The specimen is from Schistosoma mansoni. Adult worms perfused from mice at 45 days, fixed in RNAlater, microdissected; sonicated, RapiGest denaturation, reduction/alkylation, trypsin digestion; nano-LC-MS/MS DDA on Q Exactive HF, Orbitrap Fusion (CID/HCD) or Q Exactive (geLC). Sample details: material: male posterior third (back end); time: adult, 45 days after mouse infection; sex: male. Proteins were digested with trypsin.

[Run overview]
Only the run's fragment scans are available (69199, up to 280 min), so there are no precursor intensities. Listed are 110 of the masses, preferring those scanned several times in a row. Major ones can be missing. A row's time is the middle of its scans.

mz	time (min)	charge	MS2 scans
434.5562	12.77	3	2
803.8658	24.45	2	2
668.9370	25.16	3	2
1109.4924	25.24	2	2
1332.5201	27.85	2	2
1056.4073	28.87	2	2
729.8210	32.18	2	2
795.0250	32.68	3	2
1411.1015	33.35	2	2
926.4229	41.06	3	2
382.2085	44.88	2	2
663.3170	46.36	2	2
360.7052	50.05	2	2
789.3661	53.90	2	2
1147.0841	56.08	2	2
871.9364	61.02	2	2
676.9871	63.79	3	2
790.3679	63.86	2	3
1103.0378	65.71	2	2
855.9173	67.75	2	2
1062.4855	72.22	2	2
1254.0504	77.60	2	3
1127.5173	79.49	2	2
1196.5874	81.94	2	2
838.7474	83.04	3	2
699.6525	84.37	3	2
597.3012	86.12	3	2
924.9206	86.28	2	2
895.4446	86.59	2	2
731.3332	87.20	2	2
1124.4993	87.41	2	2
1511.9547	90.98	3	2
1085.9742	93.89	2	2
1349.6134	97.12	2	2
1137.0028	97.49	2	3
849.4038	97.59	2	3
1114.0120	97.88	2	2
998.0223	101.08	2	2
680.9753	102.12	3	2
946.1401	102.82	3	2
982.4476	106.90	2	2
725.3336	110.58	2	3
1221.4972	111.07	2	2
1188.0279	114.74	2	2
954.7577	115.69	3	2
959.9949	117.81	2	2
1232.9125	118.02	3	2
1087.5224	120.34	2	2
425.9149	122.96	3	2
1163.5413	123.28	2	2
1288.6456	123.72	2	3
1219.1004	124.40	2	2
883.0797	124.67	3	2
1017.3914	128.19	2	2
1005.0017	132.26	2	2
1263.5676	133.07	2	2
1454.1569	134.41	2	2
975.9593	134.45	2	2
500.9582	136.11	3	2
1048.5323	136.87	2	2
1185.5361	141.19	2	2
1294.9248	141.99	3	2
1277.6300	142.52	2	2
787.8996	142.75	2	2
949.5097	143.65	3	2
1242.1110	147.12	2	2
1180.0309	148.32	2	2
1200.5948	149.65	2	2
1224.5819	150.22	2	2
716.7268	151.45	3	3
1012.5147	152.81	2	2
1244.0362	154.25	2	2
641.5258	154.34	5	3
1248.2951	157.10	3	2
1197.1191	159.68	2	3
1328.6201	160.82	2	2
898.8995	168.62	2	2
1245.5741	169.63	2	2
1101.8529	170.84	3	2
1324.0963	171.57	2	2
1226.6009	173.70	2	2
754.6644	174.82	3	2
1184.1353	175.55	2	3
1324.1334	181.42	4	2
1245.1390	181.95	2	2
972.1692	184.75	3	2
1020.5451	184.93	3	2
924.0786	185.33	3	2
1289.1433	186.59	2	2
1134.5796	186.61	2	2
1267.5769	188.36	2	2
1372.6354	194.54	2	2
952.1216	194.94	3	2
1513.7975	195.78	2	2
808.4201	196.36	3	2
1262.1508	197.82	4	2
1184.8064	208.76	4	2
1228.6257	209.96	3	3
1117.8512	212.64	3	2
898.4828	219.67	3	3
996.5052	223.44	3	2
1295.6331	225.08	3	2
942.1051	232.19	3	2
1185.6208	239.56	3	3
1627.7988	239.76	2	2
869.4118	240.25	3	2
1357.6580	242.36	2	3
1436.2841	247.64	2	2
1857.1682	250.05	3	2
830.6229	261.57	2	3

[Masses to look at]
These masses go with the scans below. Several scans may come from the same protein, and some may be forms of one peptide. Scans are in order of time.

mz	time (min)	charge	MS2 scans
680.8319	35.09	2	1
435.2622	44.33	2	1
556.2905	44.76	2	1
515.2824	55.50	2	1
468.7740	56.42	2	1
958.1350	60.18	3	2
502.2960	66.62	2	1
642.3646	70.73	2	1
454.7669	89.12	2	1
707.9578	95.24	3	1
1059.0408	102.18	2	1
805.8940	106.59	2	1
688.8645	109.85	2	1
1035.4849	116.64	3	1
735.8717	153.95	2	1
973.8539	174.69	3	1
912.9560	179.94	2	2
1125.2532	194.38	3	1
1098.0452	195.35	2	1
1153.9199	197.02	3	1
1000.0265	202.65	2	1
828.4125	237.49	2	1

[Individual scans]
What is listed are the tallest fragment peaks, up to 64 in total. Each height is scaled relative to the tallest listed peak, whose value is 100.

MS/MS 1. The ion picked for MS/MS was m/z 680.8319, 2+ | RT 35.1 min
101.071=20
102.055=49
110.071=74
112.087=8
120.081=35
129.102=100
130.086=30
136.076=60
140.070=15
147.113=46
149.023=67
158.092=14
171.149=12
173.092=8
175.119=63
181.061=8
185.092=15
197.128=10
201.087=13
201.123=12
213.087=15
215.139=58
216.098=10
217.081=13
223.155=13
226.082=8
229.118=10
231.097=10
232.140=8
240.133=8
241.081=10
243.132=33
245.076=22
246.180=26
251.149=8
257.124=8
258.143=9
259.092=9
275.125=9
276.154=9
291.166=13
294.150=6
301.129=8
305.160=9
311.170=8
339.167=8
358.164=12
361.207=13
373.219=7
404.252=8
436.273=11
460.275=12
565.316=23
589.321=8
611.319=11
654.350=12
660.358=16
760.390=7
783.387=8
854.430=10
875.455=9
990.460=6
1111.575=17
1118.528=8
Proposed peptide: LEENSQAEVDVK
Confidence: almost certain, 99%
Runners-up: -
Peak annotations: 101.07 imm(Q), 102.06 imm(E), 129.10 y(1)-H2O+, 130.09 y(1)-NH3+, 147.11 y(1)+, 215.14 a(2)+, 243.13 b(2)+, 246.18 y(2)+, 361.21 y(3)+, 460.28 y(4)+, 589.32 y(5)+, 660.36 y(6)+, 875.46 y(8)+, 1118.53 y(10)+

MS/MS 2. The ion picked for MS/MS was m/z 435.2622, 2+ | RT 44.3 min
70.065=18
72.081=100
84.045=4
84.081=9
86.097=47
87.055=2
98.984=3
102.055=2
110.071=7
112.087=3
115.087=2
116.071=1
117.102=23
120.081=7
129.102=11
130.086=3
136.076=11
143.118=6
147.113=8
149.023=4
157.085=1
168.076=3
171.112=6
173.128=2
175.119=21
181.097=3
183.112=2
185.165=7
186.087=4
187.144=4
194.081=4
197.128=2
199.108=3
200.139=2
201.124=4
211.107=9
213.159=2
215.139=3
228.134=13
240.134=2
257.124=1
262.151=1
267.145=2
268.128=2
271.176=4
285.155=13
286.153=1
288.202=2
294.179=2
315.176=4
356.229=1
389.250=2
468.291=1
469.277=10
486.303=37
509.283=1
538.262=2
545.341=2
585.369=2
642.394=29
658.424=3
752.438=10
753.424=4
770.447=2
Proposed peptide: VQGVPTLR
Confidence: almost certain, 99%
Runners-up: -
Peak annotations: 70.07 imm(P), 72.08 imm(V), 84.05 imm(Q-NH3), 86.10 imm(L/I), 112.09 imm(R-NH3), 171.11 int(PT-CO), 175.12 y(1)+, 181.10 int(PT-H2O), 186.09 int(QG), 187.14 int(TL-CO), 197.13 int(VP), 199.11 int(PT), 200.14 a(2)+, 211.11 b(2)-NH3+, 215.14 int(TL), 228.13 b(2)+, 267.15 b(3)-H2O+, 268.13 b(3)-NH3+, 271.18 y(2)-NH3+, 285.16 b(3)+, 288.20 y(2)+, 389.25 y(3)+, 468.29 y(4)-H2O+, 469.28 y(4)-NH3+, 486.30 y(4)+, 585.37 y(5)+, 642.39 y(6)+, 752.44 y(7)-H2O+, 753.42 y(7)-NH3+, 770.45 y(7)+

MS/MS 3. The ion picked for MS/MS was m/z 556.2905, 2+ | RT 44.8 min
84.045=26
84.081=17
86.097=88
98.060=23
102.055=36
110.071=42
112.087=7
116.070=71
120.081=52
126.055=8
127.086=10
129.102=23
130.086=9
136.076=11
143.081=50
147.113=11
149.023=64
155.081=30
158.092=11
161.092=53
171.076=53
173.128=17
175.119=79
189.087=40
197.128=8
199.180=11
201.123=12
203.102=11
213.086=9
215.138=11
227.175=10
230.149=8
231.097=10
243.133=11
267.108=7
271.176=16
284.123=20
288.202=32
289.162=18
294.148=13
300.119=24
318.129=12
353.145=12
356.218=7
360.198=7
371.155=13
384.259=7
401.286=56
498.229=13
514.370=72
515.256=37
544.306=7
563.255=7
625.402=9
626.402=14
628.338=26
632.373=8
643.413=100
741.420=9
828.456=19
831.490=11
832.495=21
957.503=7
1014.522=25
Proposed peptide: PGESILPENR
Confidence: almost certain, 99%
Runners-up: -
Peak annotations: 84.05 imm(E-H2O), 86.10 imm(L/I), 102.06 imm(E), 112.09 imm(R-NH3), 127.09 a(2)+, 155.08 b(2)+, 158.09 y(1)-NH3+, 175.12 y(1)+, 284.12 b(3)+, 289.16 y(2)+, 353.15 b(4)-H2O+, 371.16 b(4)+, 498.23 y(4)-NH3+, 515.26 y(4)+, 628.34 y(5)+, 741.42 y(6)+, 828.46 y(7)+, 957.50 y(8)+, 1014.52 y(9)+

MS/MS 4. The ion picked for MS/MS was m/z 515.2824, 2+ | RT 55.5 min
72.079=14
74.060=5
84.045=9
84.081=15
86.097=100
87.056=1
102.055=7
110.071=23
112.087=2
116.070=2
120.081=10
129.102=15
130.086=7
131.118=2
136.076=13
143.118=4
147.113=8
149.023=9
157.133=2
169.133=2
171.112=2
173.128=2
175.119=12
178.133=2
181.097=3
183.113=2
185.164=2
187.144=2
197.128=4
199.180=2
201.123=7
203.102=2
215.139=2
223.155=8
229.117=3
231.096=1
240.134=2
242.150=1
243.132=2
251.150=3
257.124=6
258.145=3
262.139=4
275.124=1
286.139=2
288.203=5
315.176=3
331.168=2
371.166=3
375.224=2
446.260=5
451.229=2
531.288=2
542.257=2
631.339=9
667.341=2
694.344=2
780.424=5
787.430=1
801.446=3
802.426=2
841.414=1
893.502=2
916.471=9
Proposed peptide: IDGAVTGQLR
Confidence: about even, 50%
Runners-up: -
Peak annotations: 72.08 imm(V), 74.06 imm(T), 84.05 imm(Q-NH3), 86.10 imm(L/I), 112.09 imm(R-NH3), 143.12 int(AV-CO), 171.11 int(AV), 175.12 y(1)+, 201.12 a(2)+, 229.12 b(2)+, 242.15 int(QL), 258.15 a(3)+, 286.14 b(3)+, 288.20 y(2)+, 801.45 y(8)+, 916.47 y(9)+

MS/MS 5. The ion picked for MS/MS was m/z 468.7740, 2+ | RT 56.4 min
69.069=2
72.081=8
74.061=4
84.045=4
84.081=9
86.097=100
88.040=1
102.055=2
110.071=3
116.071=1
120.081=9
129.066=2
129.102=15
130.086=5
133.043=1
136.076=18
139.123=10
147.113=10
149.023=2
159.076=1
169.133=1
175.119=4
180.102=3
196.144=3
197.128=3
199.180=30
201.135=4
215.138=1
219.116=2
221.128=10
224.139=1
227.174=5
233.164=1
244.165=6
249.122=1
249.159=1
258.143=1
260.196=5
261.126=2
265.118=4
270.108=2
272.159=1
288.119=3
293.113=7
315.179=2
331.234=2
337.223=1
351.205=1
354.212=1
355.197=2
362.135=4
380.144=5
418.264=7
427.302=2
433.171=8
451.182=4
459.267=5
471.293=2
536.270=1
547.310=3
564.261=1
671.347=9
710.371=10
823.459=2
Proposed peptide: LIYESAIK
Confidence: almost certain, 99%
Runners-up: -
Peak annotations: 84.05 imm(E-H2O), 84.08 imm(K-NH3), 86.10 imm(L/I), 102.06 imm(E), 129.10 y(1)-H2O+, 130.09 y(1)-NH3+, 136.08 imm(Y), 147.11 y(1)+, 159.08 int(SA), 199.18 a(2)+, 227.17 b(2)+, 260.20 y(2)+, 265.12 int(YE-CO), 270.11 int(ESA-H2O), 272.16 int(SAI), 288.12 int(ESA), 293.11 int(YE), 331.23 y(3)+, 362.14 int(YES-H2O), 380.14 int(YES), 418.26 y(4)+, 451.18 int(YESA), 547.31 y(5)+, 710.37 y(6)+, 823.46 y(7)+

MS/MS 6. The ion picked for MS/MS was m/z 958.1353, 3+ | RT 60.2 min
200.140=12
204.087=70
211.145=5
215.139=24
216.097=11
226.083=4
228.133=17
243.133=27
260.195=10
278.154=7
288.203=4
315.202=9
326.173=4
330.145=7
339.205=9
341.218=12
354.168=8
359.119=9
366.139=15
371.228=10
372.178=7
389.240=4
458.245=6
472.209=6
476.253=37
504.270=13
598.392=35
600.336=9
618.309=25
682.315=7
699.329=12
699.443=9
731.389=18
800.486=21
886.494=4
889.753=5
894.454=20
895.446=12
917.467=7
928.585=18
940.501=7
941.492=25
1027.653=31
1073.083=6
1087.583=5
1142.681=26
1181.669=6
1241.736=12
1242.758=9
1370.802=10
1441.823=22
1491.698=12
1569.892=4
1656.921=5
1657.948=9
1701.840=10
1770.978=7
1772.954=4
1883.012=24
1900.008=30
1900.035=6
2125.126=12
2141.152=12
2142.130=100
Proposed peptide: LEENSQAEVDVKTTPIQIK plus O-linked sugar of composition HexNAc2Hex2 (+730.264 Da), site not determined
Confidence: highly likely, 90%
Runners-up: -
Peak annotations: 204.09 HexNAc, 211.15 int(PI), 215.14 a(2)+, 216.10 int(SQ), 243.13 b(2)+, 260.20 y(2)+, 330.15 int(NSQ), 339.21 int(PIQ), 341.22 y(6)-H2O++, 354.17 b(3)-H2O+, 366.14 HexHexNAc, 371.23 y(3)-NH3+, 372.18 b(3)+, 598.39 y(5)+, 699.44 y(6)+, 800.49 y(7)+, 928.59 y(8)+, 941.49 y(17)-H2O++, 1027.65 y(9)+, 1142.68 y(10)+, 1241.74 y(11)+, 1370.80 y(12)+, 1441.82 y(13)+, 1569.89 y(14)+, 1656.92 y(15)+, 1770.98 y(16)+, 1900.01 y(17)+, 2142.13 Y0+

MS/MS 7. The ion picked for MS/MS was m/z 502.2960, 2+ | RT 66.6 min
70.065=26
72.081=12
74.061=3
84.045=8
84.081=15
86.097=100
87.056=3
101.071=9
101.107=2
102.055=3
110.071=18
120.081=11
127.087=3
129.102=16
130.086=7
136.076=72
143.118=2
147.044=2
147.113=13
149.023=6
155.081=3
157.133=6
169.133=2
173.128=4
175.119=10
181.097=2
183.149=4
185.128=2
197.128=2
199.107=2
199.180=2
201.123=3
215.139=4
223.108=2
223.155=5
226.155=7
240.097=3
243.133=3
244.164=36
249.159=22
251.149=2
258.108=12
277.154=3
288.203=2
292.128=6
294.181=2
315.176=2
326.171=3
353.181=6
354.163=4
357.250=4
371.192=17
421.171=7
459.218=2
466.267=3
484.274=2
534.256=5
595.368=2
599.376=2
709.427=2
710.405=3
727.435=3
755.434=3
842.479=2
Proposed peptide: LYQEIIPK
Confidence: almost certain, 99%
Runners-up: -
Peak annotations: 70.07 imm(P), 84.05 imm(E-H2O), 84.08 imm(K-NH3), 86.10 imm(L/I), 101.07 imm(Q), 101.11 imm(K), 102.06 imm(E), 129.10 y(1)-H2O+, 130.09 y(1)-NH3+, 136.08 imm(Y), 147.11 y(1)+, 215.14 int(EI-CO), 226.16 y(2)-H2O+, 240.10 int(QE-H2O), 243.13 int(EI), 244.16 y(2)+, 249.16 a(2)+, 258.11 int(QE), 277.15 b(2)+, 292.13 int(YQ), 353.18 int(QEI-H2O), 357.25 y(3)+, 371.19 int(QEI), 421.17 int(YQE), 484.27 int(QEII), 534.26 b(4)+, 599.38 y(5)+, 709.43 y(6)-H2O+, 710.41 y(6)-NH3+, 727.44 y(6)+

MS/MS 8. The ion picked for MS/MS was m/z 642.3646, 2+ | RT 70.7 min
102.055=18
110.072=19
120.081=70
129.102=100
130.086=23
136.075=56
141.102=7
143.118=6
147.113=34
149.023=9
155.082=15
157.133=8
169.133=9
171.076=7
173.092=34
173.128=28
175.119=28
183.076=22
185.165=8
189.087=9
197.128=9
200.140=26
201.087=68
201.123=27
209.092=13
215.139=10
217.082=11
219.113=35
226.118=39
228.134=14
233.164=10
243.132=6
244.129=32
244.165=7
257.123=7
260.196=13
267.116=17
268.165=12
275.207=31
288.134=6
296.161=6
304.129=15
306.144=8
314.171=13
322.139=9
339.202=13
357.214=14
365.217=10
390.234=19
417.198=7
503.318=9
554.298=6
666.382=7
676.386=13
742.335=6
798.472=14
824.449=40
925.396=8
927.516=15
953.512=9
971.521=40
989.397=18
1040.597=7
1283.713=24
Proposed peptide: DKIEGPALEALK
Confidence: almost certain, 99%
Runners-up: -
Peak annotations: 102.06 imm(E), 129.10 y(1)-H2O+, 130.09 y(1)-NH3+, 147.11 y(1)+, 226.12 b(2)-H2O+, 244.13 b(2)+, 260.20 y(2)+, 339.20 b(3)-H2O+, 357.21 b(3)+, 798.47 y(8)+, 824.45 b(8)+, 927.52 y(9)+, 1040.60 y(10)+, 1283.71 p+
Further peaks fit a co-eluting peptide: EAIFGTYIDKK [z=2] - 201.09 b(2)+, 275.21 y(2)+, 314.17 b(3)+, 390.23 y(3)+, 503.32 y(4)+, 666.38 y(5)+, 971.52 y(8)+

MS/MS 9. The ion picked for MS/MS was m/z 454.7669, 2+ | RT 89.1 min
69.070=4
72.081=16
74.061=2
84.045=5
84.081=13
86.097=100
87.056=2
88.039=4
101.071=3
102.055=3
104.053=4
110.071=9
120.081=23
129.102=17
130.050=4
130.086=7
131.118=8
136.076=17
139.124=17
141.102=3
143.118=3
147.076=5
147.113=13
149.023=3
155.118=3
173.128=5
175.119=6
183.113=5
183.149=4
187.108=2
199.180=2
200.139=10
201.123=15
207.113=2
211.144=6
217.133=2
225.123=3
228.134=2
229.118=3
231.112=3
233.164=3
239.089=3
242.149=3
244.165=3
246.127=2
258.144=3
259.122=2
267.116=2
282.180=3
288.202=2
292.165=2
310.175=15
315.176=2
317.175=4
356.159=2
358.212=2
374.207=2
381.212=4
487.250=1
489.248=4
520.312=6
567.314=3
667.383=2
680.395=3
Proposed peptide: IQFPLYK
Confidence: highly likely, 95%
Runners-up: -
Peak annotations: 84.05 imm(Q-NH3), 84.08 imm(K-NH3), 86.10 imm(L/I), 101.07 imm(Q), 120.08 imm(F), 129.10 y(1)-H2O+, 130.09 y(1)-NH3+, 136.08 imm(Y), 147.11 y(1)+, 183.15 int(PL-CO), 211.14 int(PL), 225.12 b(2)-NH3+, 242.15 b(2)+, 292.17 y(2)-H2O+, 310.18 y(2)+, 358.21 int(FPL), 374.21 int(PLY), 520.31 y(4)+, 667.38 y(5)+

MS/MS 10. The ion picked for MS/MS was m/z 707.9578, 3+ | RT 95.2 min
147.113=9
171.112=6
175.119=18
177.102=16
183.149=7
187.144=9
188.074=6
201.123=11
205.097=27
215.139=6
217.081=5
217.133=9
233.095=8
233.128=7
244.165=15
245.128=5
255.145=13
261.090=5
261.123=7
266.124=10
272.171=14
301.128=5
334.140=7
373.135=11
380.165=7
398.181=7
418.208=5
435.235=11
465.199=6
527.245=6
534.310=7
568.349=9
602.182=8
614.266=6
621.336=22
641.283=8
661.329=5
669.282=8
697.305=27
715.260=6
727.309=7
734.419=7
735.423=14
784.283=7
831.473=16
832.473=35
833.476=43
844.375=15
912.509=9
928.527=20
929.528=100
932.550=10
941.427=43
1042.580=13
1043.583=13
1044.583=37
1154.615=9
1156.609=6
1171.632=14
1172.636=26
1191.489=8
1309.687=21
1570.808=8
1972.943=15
Proposed peptide: SC[Carbamidomethyl]GHC[Carbamidomethyl]ISYSEPFSQFC[Carbamidomethyl]R
Confidence: highly likely, 90%
Runners-up: -
Peak annotations: 175.12 y(1)+, 602.18 b(5)+, 697.31 y(5)+, 715.26 b(6)+, 784.28 b(7)-H2O+, 844.38 y(6)+, 941.43 y(7)+

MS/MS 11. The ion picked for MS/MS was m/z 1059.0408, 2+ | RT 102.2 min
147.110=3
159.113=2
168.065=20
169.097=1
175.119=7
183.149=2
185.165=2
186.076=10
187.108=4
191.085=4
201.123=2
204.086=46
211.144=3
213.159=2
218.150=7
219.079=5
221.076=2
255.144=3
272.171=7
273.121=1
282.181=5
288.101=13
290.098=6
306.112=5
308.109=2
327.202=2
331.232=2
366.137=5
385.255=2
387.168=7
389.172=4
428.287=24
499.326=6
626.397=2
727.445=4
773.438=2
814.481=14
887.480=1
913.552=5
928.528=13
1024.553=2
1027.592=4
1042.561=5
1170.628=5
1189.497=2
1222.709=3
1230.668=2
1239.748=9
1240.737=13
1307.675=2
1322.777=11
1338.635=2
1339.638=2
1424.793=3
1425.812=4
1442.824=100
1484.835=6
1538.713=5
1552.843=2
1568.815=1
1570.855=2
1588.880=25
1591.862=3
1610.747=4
Proposed peptide: LVN[Glycan:HexNAc2Hex2Fuc1]VSTLQLPR at M+1
Confidence: highly likely, 90%
Runners-up: -
Peak annotations: 159.11 int(VS-CO), 168.07 HexNAc-2H2O, 169.10 int(VS-H2O), 175.12 y(1)+, 183.15 int(LP-CO), 185.17 a(2)+, 186.08 HexNAc-H2O, 187.11 int(VS), 204.09 HexNAc, 211.14 int(LP), 213.16 b(2)+, 255.14 y(2)-NH3+, 272.17 y(2)+, 327.20 b(3)+, 366.14 HexHexNAc, 385.26 y(3)+, 626.40 y(5)+, 727.45 b(7)+, 814.48 y(7)+, 913.55 y(8)+, 1027.59 y(9)+, 1239.75 Y0+, 1442.82 Y1+, 1588.88 Y1+Fuc+

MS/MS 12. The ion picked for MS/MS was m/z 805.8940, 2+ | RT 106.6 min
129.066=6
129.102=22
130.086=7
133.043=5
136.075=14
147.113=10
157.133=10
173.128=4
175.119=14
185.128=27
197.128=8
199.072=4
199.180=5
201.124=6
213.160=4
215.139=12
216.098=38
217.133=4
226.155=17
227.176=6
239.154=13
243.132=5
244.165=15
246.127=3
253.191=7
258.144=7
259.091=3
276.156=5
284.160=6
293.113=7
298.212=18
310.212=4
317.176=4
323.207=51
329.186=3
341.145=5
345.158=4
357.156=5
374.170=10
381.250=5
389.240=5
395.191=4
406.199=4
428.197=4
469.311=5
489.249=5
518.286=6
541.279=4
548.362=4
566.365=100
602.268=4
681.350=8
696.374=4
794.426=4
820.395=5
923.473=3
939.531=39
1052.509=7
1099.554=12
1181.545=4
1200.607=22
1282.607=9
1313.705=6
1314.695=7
Proposed peptide: TNLTEEELYEIEK
Confidence: almost certain, 99%
Runners-up: -
Peak annotations: 129.10 y(1)-H2O+, 130.09 y(1)-NH3+, 136.08 imm(Y), 147.11 y(1)+, 199.07 b(2)-NH3+, 216.10 b(2)+, 258.14 y(2)-H2O+, 276.16 y(2)+, 329.19 b(3)+, 389.24 y(3)+, 518.29 y(4)+, 681.35 y(5)+, 794.43 y(6)+, 923.47 y(7)+, 1052.51 y(8)+, 1181.55 y(9)+, 1282.61 y(10)+

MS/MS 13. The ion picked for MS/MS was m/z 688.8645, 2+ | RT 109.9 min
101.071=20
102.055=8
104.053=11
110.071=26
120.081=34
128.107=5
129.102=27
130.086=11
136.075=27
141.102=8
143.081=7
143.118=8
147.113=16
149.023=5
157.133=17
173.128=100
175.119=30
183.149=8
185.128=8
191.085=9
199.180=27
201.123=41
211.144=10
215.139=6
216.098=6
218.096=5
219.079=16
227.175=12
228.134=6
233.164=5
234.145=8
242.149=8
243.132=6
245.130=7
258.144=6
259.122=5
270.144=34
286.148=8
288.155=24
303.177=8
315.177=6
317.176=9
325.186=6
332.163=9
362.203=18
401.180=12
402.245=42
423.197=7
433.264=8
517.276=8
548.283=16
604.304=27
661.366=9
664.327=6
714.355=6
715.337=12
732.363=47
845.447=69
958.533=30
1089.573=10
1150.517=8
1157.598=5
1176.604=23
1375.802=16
Proposed peptide: SLSMLLQSDVGAR
Confidence: almost certain, 99%
Runners-up: -
Peak annotations: 101.07 imm(Q), 104.05 imm(M), 173.13 a(2)+, 175.12 y(1)+, 191.09 int(SM-CO), 199.18 int(LL-CO), 201.12 b(2)+, 216.10 int(QS), 219.08 int(SM), 227.18 int(LL), 228.13 int(VGA), 242.15 int(LQ), 245.13 int(ML), 270.14 b(3)-H2O+, 286.15 y(3)-NH3+, 288.16 b(3)+, 303.18 y(3)+, 332.16 int(LSM), 402.25 y(4)+, 517.28 y(5)+, 604.30 y(6)+, 714.36 y(7)-H2O+, 715.34 y(7)-NH3+, 732.36 y(7)+, 845.45 y(8)+, 958.53 y(9)+, 1089.57 y(10)+, 1176.60 y(11)+

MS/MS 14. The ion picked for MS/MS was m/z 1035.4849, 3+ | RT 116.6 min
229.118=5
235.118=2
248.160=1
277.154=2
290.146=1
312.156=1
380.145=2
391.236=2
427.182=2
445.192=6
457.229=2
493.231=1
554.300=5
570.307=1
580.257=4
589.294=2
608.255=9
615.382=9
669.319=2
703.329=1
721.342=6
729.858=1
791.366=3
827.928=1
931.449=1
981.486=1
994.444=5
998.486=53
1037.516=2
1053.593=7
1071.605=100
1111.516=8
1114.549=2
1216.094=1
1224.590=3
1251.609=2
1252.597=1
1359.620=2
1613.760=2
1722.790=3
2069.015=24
Proposed peptide: no confident match

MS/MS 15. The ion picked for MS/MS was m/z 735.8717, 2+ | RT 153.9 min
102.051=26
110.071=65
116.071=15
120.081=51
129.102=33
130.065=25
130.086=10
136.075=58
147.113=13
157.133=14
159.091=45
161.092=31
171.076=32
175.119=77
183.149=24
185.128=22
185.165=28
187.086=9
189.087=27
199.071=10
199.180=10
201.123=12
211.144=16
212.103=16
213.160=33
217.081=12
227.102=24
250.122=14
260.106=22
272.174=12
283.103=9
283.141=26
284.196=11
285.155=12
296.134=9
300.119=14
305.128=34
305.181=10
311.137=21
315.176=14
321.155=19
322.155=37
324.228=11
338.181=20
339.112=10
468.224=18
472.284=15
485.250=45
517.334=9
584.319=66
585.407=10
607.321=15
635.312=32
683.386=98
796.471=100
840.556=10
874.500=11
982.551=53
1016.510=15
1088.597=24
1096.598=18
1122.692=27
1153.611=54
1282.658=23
Proposed peptide: TSEGNWLVVFYR
Confidence: almost certain, 99%
Runners-up: -
Peak annotations: 120.08 imm(F), 136.08 imm(Y), 159.09 imm(W), 161.09 a(2)+, 171.08 b(2)-H2O+, 175.12 y(1)+, 185.17 int(LV-CO), 189.09 b(2)+, 199.07 int(SE-H2O), 213.16 int(LV), 217.08 int(SE), 300.12 b(3)-H2O+, 311.14 int(FY), 321.16 y(2)-NH3+, 338.18 y(2)+, 468.22 y(3)-NH3+, 485.25 y(3)+, 584.32 y(4)+, 683.39 y(5)+, 796.47 y(6)+, 982.55 y(7)+, 1096.60 y(8)+, 1153.61 y(9)+, 1282.66 y(10)+

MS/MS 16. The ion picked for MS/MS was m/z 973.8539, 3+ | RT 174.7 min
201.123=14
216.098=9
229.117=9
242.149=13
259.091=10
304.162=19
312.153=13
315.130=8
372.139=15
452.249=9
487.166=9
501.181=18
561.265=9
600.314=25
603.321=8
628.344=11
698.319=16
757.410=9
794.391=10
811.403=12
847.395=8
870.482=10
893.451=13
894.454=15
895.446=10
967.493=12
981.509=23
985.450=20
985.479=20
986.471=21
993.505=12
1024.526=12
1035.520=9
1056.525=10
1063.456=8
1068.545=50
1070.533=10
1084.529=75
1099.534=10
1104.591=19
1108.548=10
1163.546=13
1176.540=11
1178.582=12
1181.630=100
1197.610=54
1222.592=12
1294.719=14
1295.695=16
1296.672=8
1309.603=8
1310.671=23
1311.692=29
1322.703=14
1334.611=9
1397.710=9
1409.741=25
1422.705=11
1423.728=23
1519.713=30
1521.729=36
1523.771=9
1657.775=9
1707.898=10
Proposed peptide: LVYHSPQC[Carbamidomethyl]VLLIVTN[Deamidated]PVDIMTHVAAK
Confidence: highly likely, 85%
Runners-up: -
Peak annotations: 201.12 y(2)-NH3+, 242.15 int(VAA), 312.15 int(N[Deamidated]PV), 600.31 b(5)+, 757.41 y(7)+, 870.48 y(8)+, 967.49 y(9)-H2O+, 985.45 b(8)+, 1056.53 a(9)+, 1084.53 b(9)+, 1181.63 y(11)+, 1197.61 b(10)+, 1296.67 y(12)+, 1310.67 b(11)+, 1397.71 y(13)+

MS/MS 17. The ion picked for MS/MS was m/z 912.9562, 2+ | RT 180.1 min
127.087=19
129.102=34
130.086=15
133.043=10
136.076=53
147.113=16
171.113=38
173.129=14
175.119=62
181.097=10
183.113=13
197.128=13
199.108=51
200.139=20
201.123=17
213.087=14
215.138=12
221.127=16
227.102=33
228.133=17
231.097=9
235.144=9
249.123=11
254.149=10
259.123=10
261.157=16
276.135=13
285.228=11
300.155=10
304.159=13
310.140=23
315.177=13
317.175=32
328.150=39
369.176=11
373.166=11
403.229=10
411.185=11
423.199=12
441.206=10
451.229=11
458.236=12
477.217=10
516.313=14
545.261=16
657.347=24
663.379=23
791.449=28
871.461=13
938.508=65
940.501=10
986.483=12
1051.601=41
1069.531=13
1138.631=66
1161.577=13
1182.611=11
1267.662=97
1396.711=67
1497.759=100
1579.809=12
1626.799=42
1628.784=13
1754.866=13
Proposed peptide: TPETEESLFQFLVER
Confidence: almost certain, 99%
Runners-up: -
Peak annotations: 171.11 a(2)+, 173.13 int(SL-CO), 175.12 y(1)+, 181.10 b(2)-H2O+, 183.11 int(SL-H2O), 199.11 b(2)+, 201.12 int(SL), 213.09 int(ET-H2O), 227.10 int(PE), 231.10 int(ET), 261.16 int(LF), 276.14 int(FQ), 300.16 a(3)+, 304.16 y(2)+, 310.14 b(3)-H2O+, 328.15 b(3)+, 403.23 y(3)+, 411.19 b(4)-H2O+, 423.20 int(FQF), 516.31 y(4)+, 663.38 y(5)+, 791.45 y(6)+, 938.51 y(7)+, 1051.60 y(8)+, 1138.63 y(9)+, 1267.66 y(10)+, 1396.71 y(11)+, 1497.76 y(12)+, 1626.80 y(13)+

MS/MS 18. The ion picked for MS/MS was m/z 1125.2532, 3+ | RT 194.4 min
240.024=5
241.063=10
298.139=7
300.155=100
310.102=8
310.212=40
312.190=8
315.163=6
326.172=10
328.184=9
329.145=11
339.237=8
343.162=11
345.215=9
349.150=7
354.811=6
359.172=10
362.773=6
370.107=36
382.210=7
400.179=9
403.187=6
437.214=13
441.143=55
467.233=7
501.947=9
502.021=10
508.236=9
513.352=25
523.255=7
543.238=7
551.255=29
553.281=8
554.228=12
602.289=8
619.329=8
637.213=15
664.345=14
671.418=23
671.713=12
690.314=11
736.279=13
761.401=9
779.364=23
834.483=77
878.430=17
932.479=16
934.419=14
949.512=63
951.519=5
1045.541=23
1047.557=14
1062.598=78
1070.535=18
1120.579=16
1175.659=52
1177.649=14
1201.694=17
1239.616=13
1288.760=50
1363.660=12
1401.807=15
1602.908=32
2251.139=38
Proposed peptide: DLAVNDPIVVTGSDM[Oxidation]EVNSLLILDYSAPLKR
Confidence: highly likely, 90%
Runners-up: -
Peak annotations: 300.16 b(3)+, 310.21 int(PIV), 326.17 int(DPI), 329.15 int(VND), 339.24 int(PLK), 343.16 int(EVN), 400.18 int(AVND), 513.35 y(4)+, 671.42 y(6)+, 834.48 y(7)+, 932.48 y(8)-NH3+, 949.51 y(8)+, 1062.60 y(9)+, 1120.58 b(11)-NH3+, 1175.66 y(10)+, 1288.76 y(11)+, 1602.91 y(14)+

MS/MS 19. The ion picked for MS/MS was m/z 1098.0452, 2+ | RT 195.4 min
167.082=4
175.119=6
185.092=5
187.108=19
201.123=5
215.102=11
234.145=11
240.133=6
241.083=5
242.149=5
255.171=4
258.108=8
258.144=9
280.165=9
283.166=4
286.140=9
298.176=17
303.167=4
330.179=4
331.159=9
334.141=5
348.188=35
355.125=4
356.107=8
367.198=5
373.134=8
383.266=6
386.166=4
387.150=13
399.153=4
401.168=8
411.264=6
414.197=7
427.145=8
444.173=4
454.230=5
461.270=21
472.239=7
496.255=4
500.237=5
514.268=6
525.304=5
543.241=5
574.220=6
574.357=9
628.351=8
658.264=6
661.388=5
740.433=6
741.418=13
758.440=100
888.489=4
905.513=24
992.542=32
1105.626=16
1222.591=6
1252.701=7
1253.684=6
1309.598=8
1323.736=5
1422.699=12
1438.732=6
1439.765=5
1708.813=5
Proposed peptide: DVN[Deamidated]GIQEDAFLSFPSLINSK
Confidence: highly likely, 95%
Runners-up: -
Peak annotations: 167.08 int(PS-H2O), 185.09 int(PS), 187.11 a(2)+, 201.12 int(LS), 215.10 b(2)+, 234.15 y(2)+, 242.15 int(IQ), 258.11 int(QE), 280.17 int(PSL-H2O), 286.14 int(N[Deamidated]GI), 298.18 int(PSL), 330.18 y(3)-H2O+, 331.16 y(3)-NH3+, 334.14 int(DAF), 348.19 y(3)+, 355.13 int(QED-H2O), 373.13 int(QED), 387.15 b(4)+, 414.20 int(N[Deamidated]GIQ), 444.17 int(QEDA), 461.27 y(4)+, 472.24 a(5)+, 500.24 b(5)+, 525.30 int(PSLIN), 574.36 y(5)+, 661.39 y(6)+, 740.43 y(7)-H2O+, 741.42 y(7)-NH3+, 758.44 y(7)+, 888.49 y(8)-NH3+, 905.51 y(8)+, 992.54 y(9)+, 1105.63 y(10)+, 1252.70 y(11)+, 1323.74 y(12)+

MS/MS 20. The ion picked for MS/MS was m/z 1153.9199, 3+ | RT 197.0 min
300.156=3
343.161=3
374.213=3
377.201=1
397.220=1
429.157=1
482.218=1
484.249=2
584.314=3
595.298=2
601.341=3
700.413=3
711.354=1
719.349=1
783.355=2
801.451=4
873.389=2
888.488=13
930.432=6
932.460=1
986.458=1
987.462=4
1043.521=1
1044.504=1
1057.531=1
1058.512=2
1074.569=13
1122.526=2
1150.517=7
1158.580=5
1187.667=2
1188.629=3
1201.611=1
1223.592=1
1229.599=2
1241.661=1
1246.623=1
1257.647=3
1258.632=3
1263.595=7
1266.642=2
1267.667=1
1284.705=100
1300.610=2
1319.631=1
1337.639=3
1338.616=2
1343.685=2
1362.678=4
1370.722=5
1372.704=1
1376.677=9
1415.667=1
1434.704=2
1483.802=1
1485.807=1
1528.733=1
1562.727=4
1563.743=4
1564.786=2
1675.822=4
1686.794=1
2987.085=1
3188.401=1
Proposed peptide: FSVDASSVHGYIIGELGENSIPLWSTVNIAGAR
Confidence: highly likely, 90%
Runners-up: -
Peak annotations: 300.16 int(IGE), 374.21 y(4)+, 397.22 int(PLW), 584.31 y(6)-NH3+, 601.34 y(6)+, 700.41 y(7)+, 801.45 y(8)+, 888.49 y(9)+, 930.43 b(9)+, 987.46 b(10)+, 1057.53 y(10)-NH3+, 1074.57 y(10)+, 1122.53 a(11)+, 1150.52 b(11)+, 1187.67 y(11)+, 1263.60 b(12)+, 1267.67 y(12)-NH3+, 1284.71 y(12)+, 1376.68 b(13)+, 1562.73 b(15)+, 1563.74 b(15)+ 13C, 1675.82 b(16)+

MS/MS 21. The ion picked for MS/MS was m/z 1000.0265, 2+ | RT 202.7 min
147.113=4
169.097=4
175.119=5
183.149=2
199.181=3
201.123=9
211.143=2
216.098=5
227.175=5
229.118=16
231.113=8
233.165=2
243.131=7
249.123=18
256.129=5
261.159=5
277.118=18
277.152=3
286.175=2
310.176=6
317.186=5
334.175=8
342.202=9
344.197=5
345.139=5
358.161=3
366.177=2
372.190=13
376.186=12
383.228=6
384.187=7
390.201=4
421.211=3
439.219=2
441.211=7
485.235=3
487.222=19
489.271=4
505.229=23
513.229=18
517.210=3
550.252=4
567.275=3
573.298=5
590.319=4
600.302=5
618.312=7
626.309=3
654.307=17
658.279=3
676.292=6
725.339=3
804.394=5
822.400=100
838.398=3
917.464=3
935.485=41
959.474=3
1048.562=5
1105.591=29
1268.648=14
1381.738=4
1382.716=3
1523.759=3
Proposed peptide: EFLDILYGILPASQEYK
Confidence: almost certain, 99%
Runners-up: -
Peak annotations: 147.11 y(1)+, 169.10 int(PA), 183.15 int(LP-CO), 199.18 int(IL-CO), 201.12 int(LD-CO), 211.14 int(LP), 216.10 int(SQ), 227.18 int(IL), 229.12 int(LD), 233.17 int(FL-CO), 249.12 a(2)+, 256.13 int(PAS), 261.16 int(FL), 277.12 b(2)+, 277.15 int(LY), 310.18 y(2)+, 334.18 int(LYG), 342.20 int(LDI), 345.14 int(SQE), 372.19 b(3)-H2O+, 376.19 int(FLD), 384.19 int(PASQ), 390.20 b(3)+, 421.21 y(3)-H2O+, 439.22 y(3)+, 487.22 b(4)-H2O+, 489.27 int(FLDI), 505.23 b(4)+, 513.23 int(PASQE), 550.25 y(4)-NH3+, 567.28 y(4)+, 590.32 a(5)+, 600.30 b(5)-H2O+, 618.31 b(5)+, 626.31 y(11)-NH3++, 654.31 y(5)+, 676.29 int(PASQEY), 725.34 y(6)+, 804.39 y(7)-H2O+, 822.40 y(7)+, 917.46 y(8)-H2O+, 935.49 y(8)+, 1048.56 y(9)+, 1105.59 y(10)+, 1268.65 y(11)+, 1381.74 y(12)+

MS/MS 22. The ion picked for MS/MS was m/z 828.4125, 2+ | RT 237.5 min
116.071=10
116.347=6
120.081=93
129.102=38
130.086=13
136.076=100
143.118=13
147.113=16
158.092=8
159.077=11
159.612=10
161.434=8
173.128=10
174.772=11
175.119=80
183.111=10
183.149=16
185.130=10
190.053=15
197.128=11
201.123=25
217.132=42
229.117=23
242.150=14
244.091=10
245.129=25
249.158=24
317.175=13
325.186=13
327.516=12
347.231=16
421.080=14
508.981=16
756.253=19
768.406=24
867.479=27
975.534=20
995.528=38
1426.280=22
Proposed peptide: unknown

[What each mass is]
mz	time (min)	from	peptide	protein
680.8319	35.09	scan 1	LEENSQAEVDVK	Sulfhydryl oxidase (A0A5K4FC78)
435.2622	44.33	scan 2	VQGVPTLR	Sulfhydryl oxidase (A0A5K4FC78)
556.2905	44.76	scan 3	PGESILPENR	Sulfhydryl oxidase (A0A5K4FC78)
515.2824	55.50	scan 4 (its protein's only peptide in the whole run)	IDGAVTGQLR (only a guess)	Putative chromodomain helicase DNA binding protein (A0A3Q0KIA2), if the peptide is right (rests on one peptide)
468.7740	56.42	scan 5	LIYESAIK	Putative l-lactate dehydrogenase (G4VRF8)
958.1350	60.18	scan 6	LEENSQAEVDVKTTPIQIK + O-linked sugar of composition HexNAc2Hex2 (+730.264 Da) (site open)	Sulfhydryl oxidase (A0A5K4FC78)
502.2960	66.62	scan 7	LYQEIIPK	Putative l-lactate dehydrogenase (G4VRF8)
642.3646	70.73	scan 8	DKIEGPALEALK	Sulfhydryl oxidase (A0A5K4FC78)
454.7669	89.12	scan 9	IQFPLYK	Sulfhydryl oxidase (A0A5K4FC78)
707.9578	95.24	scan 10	SC[Carbamidomethyl]GHC[Carbamidomethyl]ISYSEPFSQFC[Carbamidomethyl]R	Sulfhydryl oxidase (A0A5K4FC78)
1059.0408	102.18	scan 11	LVN[Glycan:HexNAc2Hex2Fuc1]VSTLQLPR at M+1	Sulfhydryl oxidase (A0A5K4FC78)
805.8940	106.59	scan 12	TNLTEEELYEIEK	Small nuclear ribonucleoprotein Sm D2 (G4VT90)
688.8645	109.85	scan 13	SLSMLLQSDVGAR	Sulfhydryl oxidase (A0A5K4FC78)
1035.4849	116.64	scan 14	not assigned	-
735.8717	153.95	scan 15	TSEGNWLVVFYR	Sulfhydryl oxidase (A0A5K4FC78)
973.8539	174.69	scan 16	LVYHSPQC[Carbamidomethyl]VLLIVTN[Deamidated]PVDIMTHVAAK	Putative l-lactate dehydrogenase (G4VRF8)
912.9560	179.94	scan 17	TPETEESLFQFLVER	Sulfhydryl oxidase (A0A5K4FC78)
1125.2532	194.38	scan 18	DLAVNDPIVVTGSDM[Oxidation]EVNSLLILDYSAPLKR	Sulfhydryl oxidase (A0A5K4FC78)
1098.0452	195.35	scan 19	DVN[Deamidated]GIQEDAFLSFPSLINSK	Putative l-lactate dehydrogenase (G4VRF8)
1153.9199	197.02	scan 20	FSVDASSVHGYIIGELGENSIPLWSTVNIAGAR	Putative l-lactate dehydrogenase (G4VRF8)
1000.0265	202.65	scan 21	EFLDILYGILPASQEYK	Sulfhydryl oxidase (A0A5K4FC78)
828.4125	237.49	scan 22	not assigned	-

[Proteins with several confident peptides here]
- Scans 1, 2, 3, 6, 8, 9, 10, 11, 13, 15, 17, 18 and 21: 13 peptides of Sulfhydryl oxidase (A0A5K4FC78). These scans cover residues 44-55, 57-73, 103-110, 141-182, 228-246, 258-299, 327-333, 410-419 and 500-514 of its 590 residues.
- Scans 5, 7, 16, 19 and 20: 5 peptides of Putative l-lactate dehydrogenase (G4VRF8). These scans cover residues 111-144, 173-205, 224-231 and 274-293 of its 327 residues.